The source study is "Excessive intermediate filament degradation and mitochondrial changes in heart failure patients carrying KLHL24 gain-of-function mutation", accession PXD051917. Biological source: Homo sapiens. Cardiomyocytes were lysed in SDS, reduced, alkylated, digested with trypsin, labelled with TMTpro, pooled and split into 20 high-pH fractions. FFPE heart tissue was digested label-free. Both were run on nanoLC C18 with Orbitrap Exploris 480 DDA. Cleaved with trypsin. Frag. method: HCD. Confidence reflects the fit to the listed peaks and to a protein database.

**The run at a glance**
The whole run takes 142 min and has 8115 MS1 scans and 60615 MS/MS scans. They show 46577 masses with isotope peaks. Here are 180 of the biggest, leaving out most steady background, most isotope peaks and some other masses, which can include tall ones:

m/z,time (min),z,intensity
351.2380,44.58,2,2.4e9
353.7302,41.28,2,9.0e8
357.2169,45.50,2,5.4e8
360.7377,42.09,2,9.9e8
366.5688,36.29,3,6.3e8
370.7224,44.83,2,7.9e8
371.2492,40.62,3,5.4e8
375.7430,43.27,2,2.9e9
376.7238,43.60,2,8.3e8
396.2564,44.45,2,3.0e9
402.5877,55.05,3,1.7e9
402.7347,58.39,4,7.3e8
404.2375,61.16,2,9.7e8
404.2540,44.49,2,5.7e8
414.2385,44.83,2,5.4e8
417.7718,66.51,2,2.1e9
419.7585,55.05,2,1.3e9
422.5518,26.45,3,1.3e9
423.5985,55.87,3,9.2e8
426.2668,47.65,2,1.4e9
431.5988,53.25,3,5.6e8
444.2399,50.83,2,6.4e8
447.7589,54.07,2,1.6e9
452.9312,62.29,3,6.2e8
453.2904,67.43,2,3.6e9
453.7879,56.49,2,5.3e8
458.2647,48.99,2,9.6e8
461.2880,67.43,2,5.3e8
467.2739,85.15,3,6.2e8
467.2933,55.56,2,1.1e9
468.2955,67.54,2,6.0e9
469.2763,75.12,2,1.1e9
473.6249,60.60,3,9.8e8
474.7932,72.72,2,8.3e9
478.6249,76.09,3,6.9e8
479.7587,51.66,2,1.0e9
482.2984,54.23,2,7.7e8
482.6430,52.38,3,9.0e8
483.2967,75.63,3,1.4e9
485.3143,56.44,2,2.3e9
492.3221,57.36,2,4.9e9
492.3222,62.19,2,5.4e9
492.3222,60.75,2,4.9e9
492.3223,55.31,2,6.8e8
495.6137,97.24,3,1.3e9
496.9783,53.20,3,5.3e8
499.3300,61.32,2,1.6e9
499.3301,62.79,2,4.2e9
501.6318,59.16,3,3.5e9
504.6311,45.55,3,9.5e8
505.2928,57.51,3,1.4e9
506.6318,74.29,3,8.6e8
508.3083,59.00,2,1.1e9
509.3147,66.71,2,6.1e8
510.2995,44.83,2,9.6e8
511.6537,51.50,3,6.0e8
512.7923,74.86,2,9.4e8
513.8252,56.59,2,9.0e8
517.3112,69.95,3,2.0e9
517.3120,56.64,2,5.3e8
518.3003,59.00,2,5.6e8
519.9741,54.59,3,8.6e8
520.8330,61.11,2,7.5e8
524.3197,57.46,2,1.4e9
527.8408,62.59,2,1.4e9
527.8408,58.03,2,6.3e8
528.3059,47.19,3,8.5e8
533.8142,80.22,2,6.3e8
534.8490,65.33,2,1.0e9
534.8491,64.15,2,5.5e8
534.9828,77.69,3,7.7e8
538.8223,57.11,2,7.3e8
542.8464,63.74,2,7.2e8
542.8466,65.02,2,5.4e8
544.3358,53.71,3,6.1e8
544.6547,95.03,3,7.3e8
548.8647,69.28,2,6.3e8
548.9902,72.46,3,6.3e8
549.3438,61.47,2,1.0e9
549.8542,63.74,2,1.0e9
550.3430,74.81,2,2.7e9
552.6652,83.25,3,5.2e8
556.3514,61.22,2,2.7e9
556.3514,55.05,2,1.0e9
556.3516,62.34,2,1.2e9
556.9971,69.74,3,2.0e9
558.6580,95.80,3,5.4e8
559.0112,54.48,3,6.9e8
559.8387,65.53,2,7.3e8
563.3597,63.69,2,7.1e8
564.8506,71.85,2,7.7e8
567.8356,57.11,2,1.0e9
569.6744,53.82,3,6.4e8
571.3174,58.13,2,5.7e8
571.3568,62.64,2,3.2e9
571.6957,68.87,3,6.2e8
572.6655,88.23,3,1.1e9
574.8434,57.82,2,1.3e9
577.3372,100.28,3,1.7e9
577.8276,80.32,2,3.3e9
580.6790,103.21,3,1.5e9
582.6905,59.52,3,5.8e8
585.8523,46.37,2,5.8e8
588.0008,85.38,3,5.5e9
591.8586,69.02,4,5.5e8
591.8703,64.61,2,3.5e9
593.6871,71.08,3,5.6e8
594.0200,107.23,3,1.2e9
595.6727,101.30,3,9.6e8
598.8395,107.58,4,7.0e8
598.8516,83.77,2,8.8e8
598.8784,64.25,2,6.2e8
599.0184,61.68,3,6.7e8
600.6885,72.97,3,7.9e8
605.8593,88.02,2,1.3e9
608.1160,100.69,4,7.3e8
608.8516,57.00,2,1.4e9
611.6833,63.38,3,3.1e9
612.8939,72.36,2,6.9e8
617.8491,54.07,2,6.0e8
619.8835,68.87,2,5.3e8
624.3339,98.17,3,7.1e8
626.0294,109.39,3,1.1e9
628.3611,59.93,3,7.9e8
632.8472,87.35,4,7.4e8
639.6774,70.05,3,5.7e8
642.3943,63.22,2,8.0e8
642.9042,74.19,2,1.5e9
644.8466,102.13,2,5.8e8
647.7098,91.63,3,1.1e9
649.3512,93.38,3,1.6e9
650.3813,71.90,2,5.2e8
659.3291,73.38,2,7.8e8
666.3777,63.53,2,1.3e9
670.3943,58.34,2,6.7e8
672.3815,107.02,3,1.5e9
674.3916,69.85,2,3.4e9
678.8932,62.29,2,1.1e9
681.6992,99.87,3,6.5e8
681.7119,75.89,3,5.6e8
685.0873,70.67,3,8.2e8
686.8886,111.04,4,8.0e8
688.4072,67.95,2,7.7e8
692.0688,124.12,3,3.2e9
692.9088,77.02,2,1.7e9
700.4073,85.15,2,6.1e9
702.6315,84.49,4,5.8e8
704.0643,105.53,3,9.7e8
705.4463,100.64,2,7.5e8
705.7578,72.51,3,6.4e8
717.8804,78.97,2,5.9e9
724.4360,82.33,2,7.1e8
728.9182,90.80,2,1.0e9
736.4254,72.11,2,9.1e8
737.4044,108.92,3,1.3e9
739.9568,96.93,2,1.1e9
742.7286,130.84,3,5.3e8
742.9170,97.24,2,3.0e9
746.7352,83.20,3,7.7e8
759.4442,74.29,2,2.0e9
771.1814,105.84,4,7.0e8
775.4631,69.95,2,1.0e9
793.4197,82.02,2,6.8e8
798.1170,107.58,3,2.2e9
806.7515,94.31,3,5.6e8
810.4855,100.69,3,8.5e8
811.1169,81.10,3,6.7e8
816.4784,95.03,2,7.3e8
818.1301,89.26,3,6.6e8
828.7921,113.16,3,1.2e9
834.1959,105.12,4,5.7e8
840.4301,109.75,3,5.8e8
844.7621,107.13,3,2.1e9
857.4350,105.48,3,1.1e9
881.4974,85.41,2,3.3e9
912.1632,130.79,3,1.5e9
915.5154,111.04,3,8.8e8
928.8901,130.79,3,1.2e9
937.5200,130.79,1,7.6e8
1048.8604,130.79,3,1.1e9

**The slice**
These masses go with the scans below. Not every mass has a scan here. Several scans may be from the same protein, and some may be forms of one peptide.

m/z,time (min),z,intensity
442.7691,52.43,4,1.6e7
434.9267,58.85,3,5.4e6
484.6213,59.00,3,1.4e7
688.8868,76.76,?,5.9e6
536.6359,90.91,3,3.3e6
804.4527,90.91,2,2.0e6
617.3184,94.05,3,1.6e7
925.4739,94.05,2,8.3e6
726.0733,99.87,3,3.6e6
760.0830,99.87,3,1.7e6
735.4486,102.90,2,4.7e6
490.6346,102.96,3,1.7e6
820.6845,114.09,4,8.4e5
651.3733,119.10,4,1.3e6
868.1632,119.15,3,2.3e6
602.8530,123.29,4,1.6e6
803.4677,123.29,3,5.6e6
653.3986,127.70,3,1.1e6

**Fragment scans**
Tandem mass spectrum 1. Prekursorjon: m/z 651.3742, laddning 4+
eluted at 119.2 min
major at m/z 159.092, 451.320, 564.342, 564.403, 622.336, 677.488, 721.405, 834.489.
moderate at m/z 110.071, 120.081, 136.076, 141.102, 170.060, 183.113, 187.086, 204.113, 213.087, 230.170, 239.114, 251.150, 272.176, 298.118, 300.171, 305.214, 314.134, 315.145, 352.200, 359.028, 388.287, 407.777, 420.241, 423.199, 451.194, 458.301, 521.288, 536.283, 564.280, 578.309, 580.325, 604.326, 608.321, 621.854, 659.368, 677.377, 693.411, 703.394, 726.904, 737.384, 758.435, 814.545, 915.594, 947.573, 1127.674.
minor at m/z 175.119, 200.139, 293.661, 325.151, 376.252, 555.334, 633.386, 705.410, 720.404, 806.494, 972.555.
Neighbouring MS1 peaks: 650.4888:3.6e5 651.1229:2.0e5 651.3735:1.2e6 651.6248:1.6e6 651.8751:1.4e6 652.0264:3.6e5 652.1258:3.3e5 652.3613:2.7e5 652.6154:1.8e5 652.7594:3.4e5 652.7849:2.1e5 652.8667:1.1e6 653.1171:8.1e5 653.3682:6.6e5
Rank 1: [TMTpro]-DTTVIIWQVDPDTHLLK[TMTpro], probability 0.99
Source protein: WD repeat-containing protein 26 (WDR26, Q9H7D7)
Matched peaks:
- 451.320: y1
- 564.403: y2
- 677.488: y3
- 814.545: y4
- 407.777: y4²⁺
- 915.594: y5
- 458.301: y5²⁺
- 1127.674: y7
- 564.342: y7²⁺
- 621.854: y8²⁺
- 420.241: b1
- 521.288: b2
- 622.336: b3
- 721.405: b4
- 834.489: b5
- 947.573: b6
- 555.334: y7-H2O²⁺
- 726.904: y10-NH3²⁺
- 604.326: b3-H2O
- 703.394: b4-H2O
- 693.411: a4
- 806.494: a5
- 213.087: int. DP
- 239.114: int. TH
- 251.150: int. HL
- 272.176: int. IW-CO
- 300.171: int. IW
- 314.134: int. PDT
- 315.145: int. WQ
- 352.200: int. THL
- 451.194: int. PDTH
- 564.280: int. PDTHL
- 110.071: imm. H
- 159.092: imm. W
- 305.214: tag ion

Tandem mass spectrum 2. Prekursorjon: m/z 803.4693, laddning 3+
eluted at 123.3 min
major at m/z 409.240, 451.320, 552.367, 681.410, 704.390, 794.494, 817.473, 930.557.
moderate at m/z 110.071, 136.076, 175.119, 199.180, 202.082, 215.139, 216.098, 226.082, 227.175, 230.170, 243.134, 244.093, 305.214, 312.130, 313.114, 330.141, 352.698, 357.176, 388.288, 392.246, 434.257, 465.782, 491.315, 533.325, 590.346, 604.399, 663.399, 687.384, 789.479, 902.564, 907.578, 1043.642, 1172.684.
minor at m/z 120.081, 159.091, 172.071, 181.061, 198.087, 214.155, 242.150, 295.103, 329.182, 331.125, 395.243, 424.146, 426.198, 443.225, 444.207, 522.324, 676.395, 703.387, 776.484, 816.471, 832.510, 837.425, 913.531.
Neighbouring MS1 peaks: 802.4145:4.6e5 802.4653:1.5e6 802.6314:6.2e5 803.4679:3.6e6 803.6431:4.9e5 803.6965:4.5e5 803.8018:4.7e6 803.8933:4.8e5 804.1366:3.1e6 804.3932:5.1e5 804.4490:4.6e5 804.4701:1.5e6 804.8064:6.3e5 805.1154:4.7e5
Rank 1: [TMTpro]-EVGNLLLENSQLLETK[TMTpro], probability 0.99
Source protein: C-Jun-amino-terminal kinase-interacting protein 3 (MAPK8IP3, Q9UPT6)
Matched peaks:
- 451.320: y1
- 552.367: y2
- 681.410: y3
- 794.494: y4
- 907.578: y5
- 434.257: b1
- 533.325: b2
- 590.346: b3
- 704.390: b4
- 817.473: b5
- 930.557: b6
- 1043.642: b7
- 1172.684: b8
- 663.399: y3-H2O
- 776.484: y4-H2O
- 913.531: b6-NH3
- 676.395: a4
- 789.479: a5
- 902.564: a6
- 172.071: int. GN
- 198.087: int. SQ-H2O
- 199.180: int. LL-CO
- 202.082: int. NS
- 214.155: int. QL-CO
- 215.139: int. LE-CO
- 216.098: int. SQ
- 226.082: int. EN-H2O
- 227.175: int. LL
- 242.150: int. QL
- 243.134: int. LE
- 244.093: int. EN
- 312.130: int. NSQ-H2O
- 313.114: int. ENS-H2O
- 329.182: int. SQL
- 330.141: int. NSQ
- 331.125: int. ENS
- 357.176: int. LEN
- 443.225: int. NSQL
- 444.207: int. LENS
- 305.214: tag ion

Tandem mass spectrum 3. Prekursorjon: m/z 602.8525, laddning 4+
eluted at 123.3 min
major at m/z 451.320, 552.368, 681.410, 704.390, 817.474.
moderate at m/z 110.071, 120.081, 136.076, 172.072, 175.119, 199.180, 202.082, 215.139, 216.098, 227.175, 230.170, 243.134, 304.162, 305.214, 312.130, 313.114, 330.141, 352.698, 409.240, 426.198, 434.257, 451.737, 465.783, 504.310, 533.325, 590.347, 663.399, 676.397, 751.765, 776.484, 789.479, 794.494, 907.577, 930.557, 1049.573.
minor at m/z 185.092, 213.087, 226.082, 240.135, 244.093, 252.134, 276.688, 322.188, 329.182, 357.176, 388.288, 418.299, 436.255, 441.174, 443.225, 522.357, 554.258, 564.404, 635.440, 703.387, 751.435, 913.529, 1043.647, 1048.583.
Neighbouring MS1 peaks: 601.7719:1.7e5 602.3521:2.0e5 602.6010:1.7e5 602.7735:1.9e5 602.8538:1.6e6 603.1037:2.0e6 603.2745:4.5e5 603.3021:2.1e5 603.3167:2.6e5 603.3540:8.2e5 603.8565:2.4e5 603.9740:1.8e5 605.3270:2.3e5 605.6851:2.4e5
The same neutral mass as scan 2, in a different charge state and at about the same time. Recurring here: that scan's b5, b6, b7, y1, y2, y3, y4 and y5.
Rank 1: [TMTpro]-EVGNLLLENSQLLETK[TMTpro], probability 0.99
Source protein: C-Jun-amino-terminal kinase-interacting protein 3 (MAPK8IP3, Q9UPT6)
Matched peaks:
- 451.320: y1
- 552.368: y2
- 276.688: y2²⁺
- 681.410: y3
- 794.494: y4
- 907.577: y5
- 434.257: b1
- 533.325: b2
- 590.347: b3
- 704.390: b4
- 817.474: b5
- 930.557: b6
- 1043.647: b7
- 663.399: y3-H2O
- 776.484: y4-H2O
- 913.529: b6-NH3
- 676.397: a4
- 789.479: a5
- 172.072: int. GN
- 199.180: int. LL-CO
- 202.082: int. NS
- 215.139: int. LE-CO
- 216.098: int. SQ
- 226.082: int. EN-H2O
- 227.175: int. LL
- 243.134: int. LE
- 244.093: int. EN
- 312.130: int. NSQ-H2O
- 329.182: int. SQL
- 330.141: int. NSQ
- 357.176: int. LEN
- 443.225: int. NSQL
- 305.214: tag ion

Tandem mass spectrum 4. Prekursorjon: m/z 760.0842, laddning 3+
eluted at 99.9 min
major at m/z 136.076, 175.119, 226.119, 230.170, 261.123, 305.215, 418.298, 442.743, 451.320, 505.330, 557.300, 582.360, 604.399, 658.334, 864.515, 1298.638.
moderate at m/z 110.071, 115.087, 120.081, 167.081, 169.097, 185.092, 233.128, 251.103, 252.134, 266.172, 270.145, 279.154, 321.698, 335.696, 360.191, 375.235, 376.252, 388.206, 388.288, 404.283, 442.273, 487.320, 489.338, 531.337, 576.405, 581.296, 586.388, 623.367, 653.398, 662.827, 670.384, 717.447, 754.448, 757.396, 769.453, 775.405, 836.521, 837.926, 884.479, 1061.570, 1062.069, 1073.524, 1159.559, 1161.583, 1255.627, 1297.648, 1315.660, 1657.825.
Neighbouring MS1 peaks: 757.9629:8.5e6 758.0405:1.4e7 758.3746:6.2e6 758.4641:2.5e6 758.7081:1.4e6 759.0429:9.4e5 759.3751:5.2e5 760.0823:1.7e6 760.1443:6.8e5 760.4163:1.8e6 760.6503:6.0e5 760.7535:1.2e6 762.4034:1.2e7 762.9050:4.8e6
Rank 1: [TMTpro]-LSVPYVPQVTDEDRLSR, probability 0.99
Source protein: Protein EFR3 homolog A (EFR3A, Q14156)
Matched peaks:
- 175.119: y1
- 375.235: y3
- 531.337: y4
- 266.172: y4²⁺
- 775.405: y6
- 388.206: y6²⁺
- 1315.660: y11
- 658.334: y11²⁺
- 837.926: y14²⁺
- 418.298: b1
- 505.330: b2
- 604.399: b3
- 864.515: b5
- 757.396: y6-H2O
- 1073.524: y9-NH3
- 1297.648: y11-H2O
- 1298.638: y11-NH3
- 1657.825: y14-NH3
- 487.320: b2-H2O
- 586.388: b3-H2O
- 576.405: a3
- 836.521: a5
- 226.119: int. PQ
- 233.128: int. PY-CO
- 261.123: int. PY
- 360.191: int. VPY
- 136.076: imm. Y
- 305.215: tag ion

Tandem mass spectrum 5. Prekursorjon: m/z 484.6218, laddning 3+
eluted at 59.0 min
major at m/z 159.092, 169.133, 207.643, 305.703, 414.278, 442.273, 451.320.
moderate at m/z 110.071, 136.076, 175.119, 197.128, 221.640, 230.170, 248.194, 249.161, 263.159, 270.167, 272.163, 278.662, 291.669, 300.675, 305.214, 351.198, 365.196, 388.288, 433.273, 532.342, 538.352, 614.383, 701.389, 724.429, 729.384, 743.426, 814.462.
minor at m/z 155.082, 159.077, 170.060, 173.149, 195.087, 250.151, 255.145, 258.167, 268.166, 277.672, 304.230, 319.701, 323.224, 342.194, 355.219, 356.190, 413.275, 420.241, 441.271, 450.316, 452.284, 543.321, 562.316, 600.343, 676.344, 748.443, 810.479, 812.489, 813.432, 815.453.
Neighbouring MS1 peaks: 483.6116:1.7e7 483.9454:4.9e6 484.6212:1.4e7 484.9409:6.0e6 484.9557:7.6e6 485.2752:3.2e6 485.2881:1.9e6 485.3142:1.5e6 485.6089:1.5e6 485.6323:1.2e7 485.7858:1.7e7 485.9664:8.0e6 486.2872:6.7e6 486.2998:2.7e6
Rank 1: [TMTpro]-HPVAEYK[TMTpro], probability 0.99
Source protein: Procollagen galactosyltransferase 2 (COLGALT2, Q8IYK4)
Matched peaks:
- 451.320: y1
- 614.383: y2
- 743.426: y3
- 814.462: y4
- 442.273: b1
- 221.640: b1²⁺
- 270.167: b2²⁺
- 319.701: b3²⁺
- 355.219: b4²⁺
- 414.278: a1
- 268.166: int. PVA
- 110.071: imm. H
- 136.076: imm. Y
- 305.214: tag ion

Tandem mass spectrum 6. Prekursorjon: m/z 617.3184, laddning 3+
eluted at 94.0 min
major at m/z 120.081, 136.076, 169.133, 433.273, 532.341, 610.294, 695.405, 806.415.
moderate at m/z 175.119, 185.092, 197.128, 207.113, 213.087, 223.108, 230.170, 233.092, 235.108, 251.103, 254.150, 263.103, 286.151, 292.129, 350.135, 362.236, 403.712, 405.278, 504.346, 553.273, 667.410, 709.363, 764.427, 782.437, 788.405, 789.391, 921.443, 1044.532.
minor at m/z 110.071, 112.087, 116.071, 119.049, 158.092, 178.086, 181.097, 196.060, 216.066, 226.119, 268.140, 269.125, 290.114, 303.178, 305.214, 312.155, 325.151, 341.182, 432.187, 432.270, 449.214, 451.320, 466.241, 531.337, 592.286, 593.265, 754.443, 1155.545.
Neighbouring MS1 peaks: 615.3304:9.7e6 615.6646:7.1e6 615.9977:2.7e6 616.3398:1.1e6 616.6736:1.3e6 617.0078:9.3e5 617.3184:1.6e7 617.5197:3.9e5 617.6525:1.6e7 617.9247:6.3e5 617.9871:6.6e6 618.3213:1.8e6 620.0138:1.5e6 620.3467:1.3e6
Rank 1: [TMTpro]-GAVYSFDPVGSYQR, probability 0.99
Source protein: Proteasome subunit beta type-1 (PSMB1, P20618)
Matched peaks:
- 175.119: y1
- 303.178: y2
- 466.241: y3
- 553.273: y4
- 610.294: y5
- 709.363: y6
- 806.415: y7
- 403.712: y7²⁺
- 921.443: y8
- 1155.545: y10
- 362.236: b1
- 433.273: b2
- 532.341: b3
- 695.405: b4
- 782.437: b5
- 1044.532: b7
- 158.092: y1-NH3
- 286.151: y2-NH3
- 449.214: y3-NH3
- 592.286: y5-H2O
- 593.265: y5-NH3
- 788.405: y7-H2O
- 789.391: y7-NH3
- 764.427: b5-H2O
- 405.278: a2
- 504.346: a3
- 667.410: a4
- 754.443: a5
- 169.133: int. PV-CO
- 185.092: int. DP-CO
- 197.128: int. PV
- 207.113: int. SF-CO
- 213.087: int. DP
- 223.108: int. YS-CO
- 233.092: int. YS-H2O
- 235.108: int. SF
- 251.103: int. YS
- 254.150: int. PVG
- 263.103: int. FD
- 292.129: int. YQ
- 312.155: int. DPV
- 341.182: int. PVGS
- 350.135: int. SFD
- 112.087: imm. R-NH3
- 120.081: imm. F
- 136.076: imm. Y
- 305.214: tag ion

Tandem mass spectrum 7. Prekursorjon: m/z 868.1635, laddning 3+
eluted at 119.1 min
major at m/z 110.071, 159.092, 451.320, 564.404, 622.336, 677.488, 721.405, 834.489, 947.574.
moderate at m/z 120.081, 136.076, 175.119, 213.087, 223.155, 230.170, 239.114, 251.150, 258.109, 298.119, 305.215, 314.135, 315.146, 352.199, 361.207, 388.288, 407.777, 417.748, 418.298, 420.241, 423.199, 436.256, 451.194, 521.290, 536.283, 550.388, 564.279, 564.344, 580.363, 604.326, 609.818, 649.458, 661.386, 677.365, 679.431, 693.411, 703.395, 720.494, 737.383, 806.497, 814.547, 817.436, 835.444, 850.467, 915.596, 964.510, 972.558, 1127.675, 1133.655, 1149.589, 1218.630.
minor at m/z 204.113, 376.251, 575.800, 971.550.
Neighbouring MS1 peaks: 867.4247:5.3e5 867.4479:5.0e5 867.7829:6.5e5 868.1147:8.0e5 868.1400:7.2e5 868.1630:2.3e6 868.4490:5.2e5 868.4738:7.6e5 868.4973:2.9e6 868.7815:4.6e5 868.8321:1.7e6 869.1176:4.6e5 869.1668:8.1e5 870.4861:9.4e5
Same neutral mass as scan 1, at another charge and at about the same time. Shared peaks include that scan's y1, y2, y3, y4, y4²⁺, y5, y7 and y7²⁺.
Rank 1: [TMTpro]-DTTVIIWQVDPDTHLLK[TMTpro], probability 0.99
Source protein: WD repeat-containing protein 26 (WDR26, Q9H7D7)
Matched peaks:
- 451.320: y1
- 564.404: y2
- 677.488: y3
- 814.547: y4
- 407.777: y4²⁺
- 915.596: y5
- 1127.675: y7
- 564.344: y7²⁺
- 420.241: b1
- 521.290: b2
- 622.336: b3
- 721.405: b4
- 834.489: b5
- 947.574: b6
- 1133.655: b7
- 604.326: b3-H2O
- 703.395: b4-H2O
- 693.411: a4
- 806.497: a5
- 213.087: int. DP
- 223.155: int. HL-CO
- 239.114: int. TH
- 251.150: int. HL
- 314.135: int. PDT
- 315.146: int. WQ
- 352.199: int. THL
- 451.194: int. PDTH
- 564.279: int. PDTHL
- 677.365: int. PDTHLL
- 110.071: imm. H
- 159.092: imm. W
- 305.215: tag ion
Apparently also in the isolation window: [TMTpro]-MVSDINNAWGC[Carbamidomethyl]LEQVEK[TMTpro]/3 at m/z 867.78, with y2 580.363, y3 679.431, b4 737.383, b5 850.467, b6 964.510, b8 1149.589

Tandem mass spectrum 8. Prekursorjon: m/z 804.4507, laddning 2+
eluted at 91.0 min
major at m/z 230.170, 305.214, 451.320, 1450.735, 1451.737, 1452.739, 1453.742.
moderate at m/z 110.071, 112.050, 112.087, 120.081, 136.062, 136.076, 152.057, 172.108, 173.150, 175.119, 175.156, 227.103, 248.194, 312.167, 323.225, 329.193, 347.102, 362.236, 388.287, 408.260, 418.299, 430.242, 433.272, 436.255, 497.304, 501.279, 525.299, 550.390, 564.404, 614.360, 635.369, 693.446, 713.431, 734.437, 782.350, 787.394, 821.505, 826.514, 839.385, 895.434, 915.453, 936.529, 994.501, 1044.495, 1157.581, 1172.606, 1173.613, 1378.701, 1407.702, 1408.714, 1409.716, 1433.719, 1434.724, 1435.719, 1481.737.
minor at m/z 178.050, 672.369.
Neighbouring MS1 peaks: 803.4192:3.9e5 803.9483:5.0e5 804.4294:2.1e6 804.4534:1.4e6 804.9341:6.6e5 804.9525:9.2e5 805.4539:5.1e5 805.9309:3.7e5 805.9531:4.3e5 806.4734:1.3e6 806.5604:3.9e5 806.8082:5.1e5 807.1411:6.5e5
Rank 1: [TMTpro]-GYFDQELK[TMTpro], probability 0.99
Source protein: Large ribosomal subunit protein mL49 (MRPL49, Q13405)
Matched peaks:
- 451.320: y1
- 564.404: y2
- 693.446: y3
- 821.505: y4
- 936.529: y5
- 362.236: b1
- 525.299: b2
- 672.369: b3
- 787.394: b4
- 915.453: b5
- 1044.495: b6
- 1157.581: b7
- 497.304: a2
- 120.081: imm. F
- 136.076: imm. Y
- 305.214: tag ion
Apparently also in the isolation window: [TMTpro]-MGC[Carbamidomethyl]EIVIATPGR/2 at m/z 804.43, with y1 175.119, y3 329.193, y4 430.242, y5 501.279, y6 614.360, y7 713.431, b4 782.350, y8 826.514, b5 895.434, b6 994.501, y11 1172.606

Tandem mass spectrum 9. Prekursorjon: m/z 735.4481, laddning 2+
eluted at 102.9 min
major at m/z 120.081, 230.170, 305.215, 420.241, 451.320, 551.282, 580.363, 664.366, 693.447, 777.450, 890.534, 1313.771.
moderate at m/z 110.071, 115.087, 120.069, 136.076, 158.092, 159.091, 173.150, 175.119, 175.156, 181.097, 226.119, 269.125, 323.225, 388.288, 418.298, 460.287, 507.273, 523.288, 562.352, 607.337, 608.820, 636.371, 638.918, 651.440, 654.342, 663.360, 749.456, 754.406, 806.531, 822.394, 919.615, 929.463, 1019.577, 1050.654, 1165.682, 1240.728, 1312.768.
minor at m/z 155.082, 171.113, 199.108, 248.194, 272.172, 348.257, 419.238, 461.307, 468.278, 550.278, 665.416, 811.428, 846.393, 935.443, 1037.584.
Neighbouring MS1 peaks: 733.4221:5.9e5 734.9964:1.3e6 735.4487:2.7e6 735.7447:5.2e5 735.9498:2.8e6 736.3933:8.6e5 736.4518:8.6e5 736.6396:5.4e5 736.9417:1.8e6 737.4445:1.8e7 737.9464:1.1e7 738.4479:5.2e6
Rank 1: [TMTpro]-DMIILEK[TMTpro], probability 0.99
Source protein: Mitochondrial calcium uniporter regulator 1 (MCUR1, Q96AQ8)
Matched peaks:
- 451.320: y1
- 580.363: y2
- 693.447: y3
- 806.531: y4
- 919.615: y5
- 1050.654: y6
- 420.241: b1
- 551.282: b2
- 664.366: b3
- 777.450: b4
- 890.534: b5
- 1019.577: b6
- 562.352: y2-H2O
- 523.288: a2
- 636.371: a3
- 749.456: a4
- 305.215: tag ion

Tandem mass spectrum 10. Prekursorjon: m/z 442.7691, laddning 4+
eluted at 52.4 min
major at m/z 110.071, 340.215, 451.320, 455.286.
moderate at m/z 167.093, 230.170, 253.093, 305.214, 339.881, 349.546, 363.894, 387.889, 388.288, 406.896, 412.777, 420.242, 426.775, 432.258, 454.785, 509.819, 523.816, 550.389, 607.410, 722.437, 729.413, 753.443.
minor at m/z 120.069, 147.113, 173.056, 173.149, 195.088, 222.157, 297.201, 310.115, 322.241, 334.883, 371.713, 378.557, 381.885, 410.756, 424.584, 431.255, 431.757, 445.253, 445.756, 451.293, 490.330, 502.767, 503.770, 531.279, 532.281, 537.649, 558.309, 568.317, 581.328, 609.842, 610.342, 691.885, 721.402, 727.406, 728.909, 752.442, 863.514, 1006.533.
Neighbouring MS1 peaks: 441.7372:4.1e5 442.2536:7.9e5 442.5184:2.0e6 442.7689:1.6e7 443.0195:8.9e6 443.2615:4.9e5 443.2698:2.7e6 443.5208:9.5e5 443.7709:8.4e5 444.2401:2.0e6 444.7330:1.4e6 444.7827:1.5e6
Rank 1: [TMTpro]-DK[TMTpro]GHDGVK[TMTpro], probability 0.99
Source protein: D-beta-hydroxybutyrate dehydrogenase, mitochondrial (BDH1, Q02338)
Matched peaks:
- 451.320: y1
- 550.389: y2
- 607.410: y3
- 722.437: y4
- 420.242: b1
- 426.775: b2²⁺
- 455.286: b3²⁺
- 523.816: b4²⁺
- 349.546: b4³⁺
- 581.328: b5²⁺
- 387.889: b5³⁺
- 609.842: b6²⁺
- 406.896: b6³⁺
- 167.093: int. GH-CO
- 173.056: int. DG
- 195.088: int. GH
- 253.093: int. HD
- 310.115: int. GHD
- 490.330: int. K[TMTpro]G
- 110.071: imm. H
- 305.214: tag ion
- 610.342: b6²⁺+i

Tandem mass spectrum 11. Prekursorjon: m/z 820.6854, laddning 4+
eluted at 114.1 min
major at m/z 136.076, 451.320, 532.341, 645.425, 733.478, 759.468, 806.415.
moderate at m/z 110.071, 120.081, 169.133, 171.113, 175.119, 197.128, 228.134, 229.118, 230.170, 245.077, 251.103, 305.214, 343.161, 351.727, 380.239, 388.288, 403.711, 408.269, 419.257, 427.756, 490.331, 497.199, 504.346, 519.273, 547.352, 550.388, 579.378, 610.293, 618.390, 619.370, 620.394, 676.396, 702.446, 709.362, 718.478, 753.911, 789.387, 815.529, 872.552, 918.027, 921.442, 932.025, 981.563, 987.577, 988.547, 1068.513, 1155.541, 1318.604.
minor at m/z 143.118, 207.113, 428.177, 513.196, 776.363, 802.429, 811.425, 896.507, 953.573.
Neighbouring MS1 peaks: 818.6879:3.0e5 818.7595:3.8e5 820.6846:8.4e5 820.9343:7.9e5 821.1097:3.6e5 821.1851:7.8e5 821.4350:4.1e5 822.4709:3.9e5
Relative to scan 6, the neutral mass is about 1429.78 Da heavier. The peaks in common include that scan's y1, y5, y6, y7, y7²⁺, y8 and y10.
Rank 1: [TMTpro]-NIIGGLDEEGK[TMTpro]GAVYSFDPVGSYQR, probability 0.99
Source protein: Proteasome subunit beta type-1 (PSMB1, P20618)
Matched peaks:
- 175.119: y1
- 610.293: y5
- 709.362: y6
- 806.415: y7
- 403.711: y7²⁺
- 921.442: y8
- 1068.513: y9
- 1155.541: y10
- 1318.604: y11
- 419.257: b1
- 532.341: b2
- 645.425: b3
- 702.446: b4
- 759.468: b5
- 872.552: b6
- 987.577: b7
- 896.507: b12²⁺
- 932.025: b13²⁺
- 981.563: b14²⁺
- 789.387: y7-NH3
- 504.346: a2
- 143.118: int. IG-CO
- 169.133: int. PV-CO
- 171.113: int. IG
- 197.128: int. PV
- 228.134: int. IGG
- 229.118: int. LD
- 245.077: int. DE
- 251.103: int. YS
- 343.161: int. GGLD
- 490.331: int. GK[TMTpro]
- 513.196: int. YSFD
- 547.352: int. GK[TMTpro]G
- 618.390: int. GK[TMTpro]GA
- 619.370: int. EGK[TMTpro]
- 676.396: int. EGK[TMTpro]G
- 120.081: imm. F
- 136.076: imm. Y
- 305.214: tag ion

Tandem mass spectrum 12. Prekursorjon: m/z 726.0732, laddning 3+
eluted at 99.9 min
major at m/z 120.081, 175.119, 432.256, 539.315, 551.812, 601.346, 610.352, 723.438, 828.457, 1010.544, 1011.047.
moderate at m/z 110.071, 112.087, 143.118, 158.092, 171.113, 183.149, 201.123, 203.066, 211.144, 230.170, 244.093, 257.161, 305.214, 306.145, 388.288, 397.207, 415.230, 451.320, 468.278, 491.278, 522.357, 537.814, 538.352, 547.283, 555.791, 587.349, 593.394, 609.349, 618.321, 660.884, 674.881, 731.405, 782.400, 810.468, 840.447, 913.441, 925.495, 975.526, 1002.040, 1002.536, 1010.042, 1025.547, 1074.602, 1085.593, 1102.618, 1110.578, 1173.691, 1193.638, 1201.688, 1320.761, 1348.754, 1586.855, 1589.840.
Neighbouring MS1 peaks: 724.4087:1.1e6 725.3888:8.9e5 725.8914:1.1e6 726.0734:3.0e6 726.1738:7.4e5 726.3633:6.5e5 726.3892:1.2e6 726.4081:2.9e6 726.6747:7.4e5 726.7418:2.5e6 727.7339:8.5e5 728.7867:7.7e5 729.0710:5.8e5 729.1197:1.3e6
Rank 1: [TMTpro]-ERPTSLNVFPLADGTVR, probability 0.99
Source protein: C-Jun-amino-terminal kinase-interacting protein 3 (MAPK8IP3, Q9UPT6)
Matched peaks:
- 175.119: y1
- 432.256: y4
- 547.283: y5
- 618.321: y6
- 731.405: y7
- 828.457: y8
- 975.526: y9
- 1074.602: y10
- 1586.855: y15
- 1102.618: b7
- 551.812: b7²⁺
- 1201.688: b8
- 601.346: b8²⁺
- 1348.754: b9
- 674.881: b9²⁺
- 158.092: y1-NH3
- 257.161: y2-NH3
- 415.230: y4-NH3
- 1085.593: b7-NH3
- 1173.691: a8
- 1320.761: a9
- 183.149: int. PL-CO
- 201.123: int. SL
- 211.144: int. PL
- 244.093: int. ADG
- 397.207: int. PLAD
- 112.087: imm. R-NH3
- 120.081: imm. F
- 305.214: tag ion

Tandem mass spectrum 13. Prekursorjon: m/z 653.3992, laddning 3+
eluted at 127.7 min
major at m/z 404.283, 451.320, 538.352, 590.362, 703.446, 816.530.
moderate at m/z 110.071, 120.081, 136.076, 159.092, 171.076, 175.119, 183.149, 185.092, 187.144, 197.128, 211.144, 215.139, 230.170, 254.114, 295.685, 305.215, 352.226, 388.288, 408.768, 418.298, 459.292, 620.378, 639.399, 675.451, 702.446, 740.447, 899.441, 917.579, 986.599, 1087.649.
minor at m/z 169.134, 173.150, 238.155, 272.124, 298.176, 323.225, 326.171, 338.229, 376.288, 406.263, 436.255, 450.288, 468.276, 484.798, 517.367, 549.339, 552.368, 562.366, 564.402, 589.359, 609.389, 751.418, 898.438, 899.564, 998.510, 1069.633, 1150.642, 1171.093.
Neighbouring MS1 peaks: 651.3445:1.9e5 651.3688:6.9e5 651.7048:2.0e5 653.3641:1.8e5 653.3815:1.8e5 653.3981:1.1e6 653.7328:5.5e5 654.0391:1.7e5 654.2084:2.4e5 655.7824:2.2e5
Rank 1: [TMTpro]-VWILTSTLTTSK[TMTpro], probability 0.99
Source protein: C-Jun-amino-terminal kinase-interacting protein 3 (MAPK8IP3, Q9UPT6)
Matched peaks:
- 451.320: y1
- 538.352: y2
- 639.399: y3
- 740.447: y4
- 404.283: b1
- 590.362: b2
- 703.446: b3
- 816.530: b4
- 917.579: b5
- 899.564: b5-H2O
- 986.599: b6-H2O
- 1087.649: b7-H2O
- 376.288: a1
- 562.366: a2
- 675.451: a3
- 187.144: int. LT-CO
- 197.128: int. LT-H2O
- 215.139: int. LT
- 159.092: imm. W
- 305.215: tag ion

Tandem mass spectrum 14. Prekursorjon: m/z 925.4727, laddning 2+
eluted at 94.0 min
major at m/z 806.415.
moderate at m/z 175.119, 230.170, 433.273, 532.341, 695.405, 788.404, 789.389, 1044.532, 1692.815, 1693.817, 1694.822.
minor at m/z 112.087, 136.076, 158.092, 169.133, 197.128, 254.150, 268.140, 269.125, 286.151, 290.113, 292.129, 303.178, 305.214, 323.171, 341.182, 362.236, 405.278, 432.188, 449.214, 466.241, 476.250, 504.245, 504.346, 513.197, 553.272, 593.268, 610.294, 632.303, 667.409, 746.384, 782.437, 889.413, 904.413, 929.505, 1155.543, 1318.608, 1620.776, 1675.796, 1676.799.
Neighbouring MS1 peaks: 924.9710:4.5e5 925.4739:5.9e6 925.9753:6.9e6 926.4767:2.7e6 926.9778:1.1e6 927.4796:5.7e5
Same neutral mass as scan 6, at another charge and at about the same time. The peaks in common include scan 6's b7, y1, y2, y3, y4, y5, y7 and y10.
Rank 1: [TMTpro]-GAVYSFDPVGSYQR, probability 0.99
Source protein: Proteasome subunit beta type-1 (PSMB1, P20618)
Matched peaks:
- 175.119: y1
- 303.178: y2
- 466.241: y3
- 553.272: y4
- 610.294: y5
- 806.415: y7
- 1155.543: y10
- 1318.608: y11
- 362.236: b1
- 433.273: b2
- 532.341: b3
- 695.405: b4
- 782.437: b5
- 929.505: b6
- 1044.532: b7
- 158.092: y1-NH3
- 286.151: y2-NH3
- 449.214: y3-NH3
- 593.268: y5-NH3
- 788.404: y7-H2O
- 789.389: y7-NH3
- 904.413: y8-NH3
- 405.278: a2
- 504.346: a3
- 667.409: a4
- 169.133: int. PV-CO
- 197.128: int. PV
- 254.150: int. PVG
- 292.129: int. YQ
- 341.182: int. PVGS
- 504.245: int. PVGSY
- 513.197: int. YSFD
- 632.303: int. PVGSYQ
- 112.087: imm. R-NH3
- 136.076: imm. Y
- 305.214: tag ion

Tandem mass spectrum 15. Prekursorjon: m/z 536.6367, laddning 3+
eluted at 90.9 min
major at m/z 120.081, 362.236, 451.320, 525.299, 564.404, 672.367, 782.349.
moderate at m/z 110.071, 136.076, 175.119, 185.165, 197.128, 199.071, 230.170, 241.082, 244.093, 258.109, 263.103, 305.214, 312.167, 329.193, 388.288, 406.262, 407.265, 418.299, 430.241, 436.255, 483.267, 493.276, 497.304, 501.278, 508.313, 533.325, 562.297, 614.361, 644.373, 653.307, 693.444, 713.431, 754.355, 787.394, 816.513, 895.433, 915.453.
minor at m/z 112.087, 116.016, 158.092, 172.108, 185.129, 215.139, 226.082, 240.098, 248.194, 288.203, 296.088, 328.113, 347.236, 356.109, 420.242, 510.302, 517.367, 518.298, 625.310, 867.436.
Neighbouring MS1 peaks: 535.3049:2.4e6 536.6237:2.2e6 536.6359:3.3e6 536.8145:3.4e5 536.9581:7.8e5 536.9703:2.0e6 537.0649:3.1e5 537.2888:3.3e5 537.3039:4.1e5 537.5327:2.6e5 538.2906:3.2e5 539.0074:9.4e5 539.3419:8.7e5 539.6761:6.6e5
Same neutral mass as scan 8, in a different charge state and at about the same time. Recurring here: scan 8's b1, b2, b3, b4, b5, y1, y2 and y3.
Rank 1: [TMTpro]-GYFDQELK[TMTpro], probability 0.99
Source protein: Large ribosomal subunit protein mL49 (MRPL49, Q13405)
Matched peaks:
- 451.320: y1
- 564.404: y2
- 693.444: y3
- 362.236: b1
- 525.299: b2
- 672.367: b3
- 787.394: b4
- 915.453: b5
- 497.304: a2
- 644.373: a3
- 240.098: int. QE-H2O
- 244.093: int. DQ
- 258.109: int. QE
- 263.103: int. FD
- 120.081: imm. F
- 136.076: imm. Y
- 305.214: tag ion
Apparently also in the isolation window: [TMTpro]-MGC[Carbamidomethyl]EIVIATPGR/3 at m/z 536.62, with y1 175.119, y3 329.193, y4 430.241, b2 493.276, y5 501.278, y6 614.361, b3 653.307, y7 713.431, b4 782.349, b5 895.433

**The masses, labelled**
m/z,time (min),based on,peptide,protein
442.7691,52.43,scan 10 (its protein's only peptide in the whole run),[TMTpro]-DK[TMTpro]GHDGVK[TMTpro],BDH1 (rests on one peptide)
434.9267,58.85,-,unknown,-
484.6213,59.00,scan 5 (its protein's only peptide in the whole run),[TMTpro]-HPVAEYK[TMTpro],COLGALT2 (rests on one peptide)
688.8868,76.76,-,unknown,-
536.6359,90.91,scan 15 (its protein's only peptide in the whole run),[TMTpro]-GYFDQELK[TMTpro],MRPL49 (rests on one peptide)
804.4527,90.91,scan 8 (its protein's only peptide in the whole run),[TMTpro]-GYFDQELK[TMTpro],MRPL49 (rests on one peptide)
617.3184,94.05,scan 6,[TMTpro]-GAVYSFDPVGSYQR,PSMB1
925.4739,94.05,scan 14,[TMTpro]-GAVYSFDPVGSYQR,PSMB1
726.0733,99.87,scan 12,[TMTpro]-ERPTSLNVFPLADGTVR,MAPK8IP3
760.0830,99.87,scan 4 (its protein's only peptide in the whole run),[TMTpro]-LSVPYVPQVTDEDRLSR,EFR3A (rests on one peptide)
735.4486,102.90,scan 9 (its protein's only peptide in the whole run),[TMTpro]-DMIILEK[TMTpro],MCUR1 (rests on one peptide)
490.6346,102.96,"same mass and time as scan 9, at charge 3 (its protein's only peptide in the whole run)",[TMTpro]-DMIILEK[TMTpro],MCUR1 (rests on one peptide)
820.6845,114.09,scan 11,[TMTpro]-NIIGGLDEEGK[TMTpro]GAVYSFDPVGSYQR,PSMB1
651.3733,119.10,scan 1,[TMTpro]-DTTVIIWQVDPDTHLLK[TMTpro],WDR26
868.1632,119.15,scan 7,[TMTpro]-DTTVIIWQVDPDTHLLK[TMTpro],WDR26
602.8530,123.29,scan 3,[TMTpro]-EVGNLLLENSQLLETK[TMTpro],MAPK8IP3
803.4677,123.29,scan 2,[TMTpro]-EVGNLLLENSQLLETK[TMTpro],MAPK8IP3
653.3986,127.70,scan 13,[TMTpro]-VWILTSTLTTSK[TMTpro],MAPK8IP3

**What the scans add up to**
- Scans 2, 3, 12 and 13: 3 peptides of C-Jun-amino-terminal kinase-interacting protein 3 (MAPK8IP3, Q9UPT6). These scans cover residues 203-219, 419-434 and 773-784 of its 1336 residues.
- Scans 6, 11 and 14: 2 peptides of Proteasome subunit beta type-1 (PSMB1, P20618). These scans cover residues 136-160 of its 241 residues.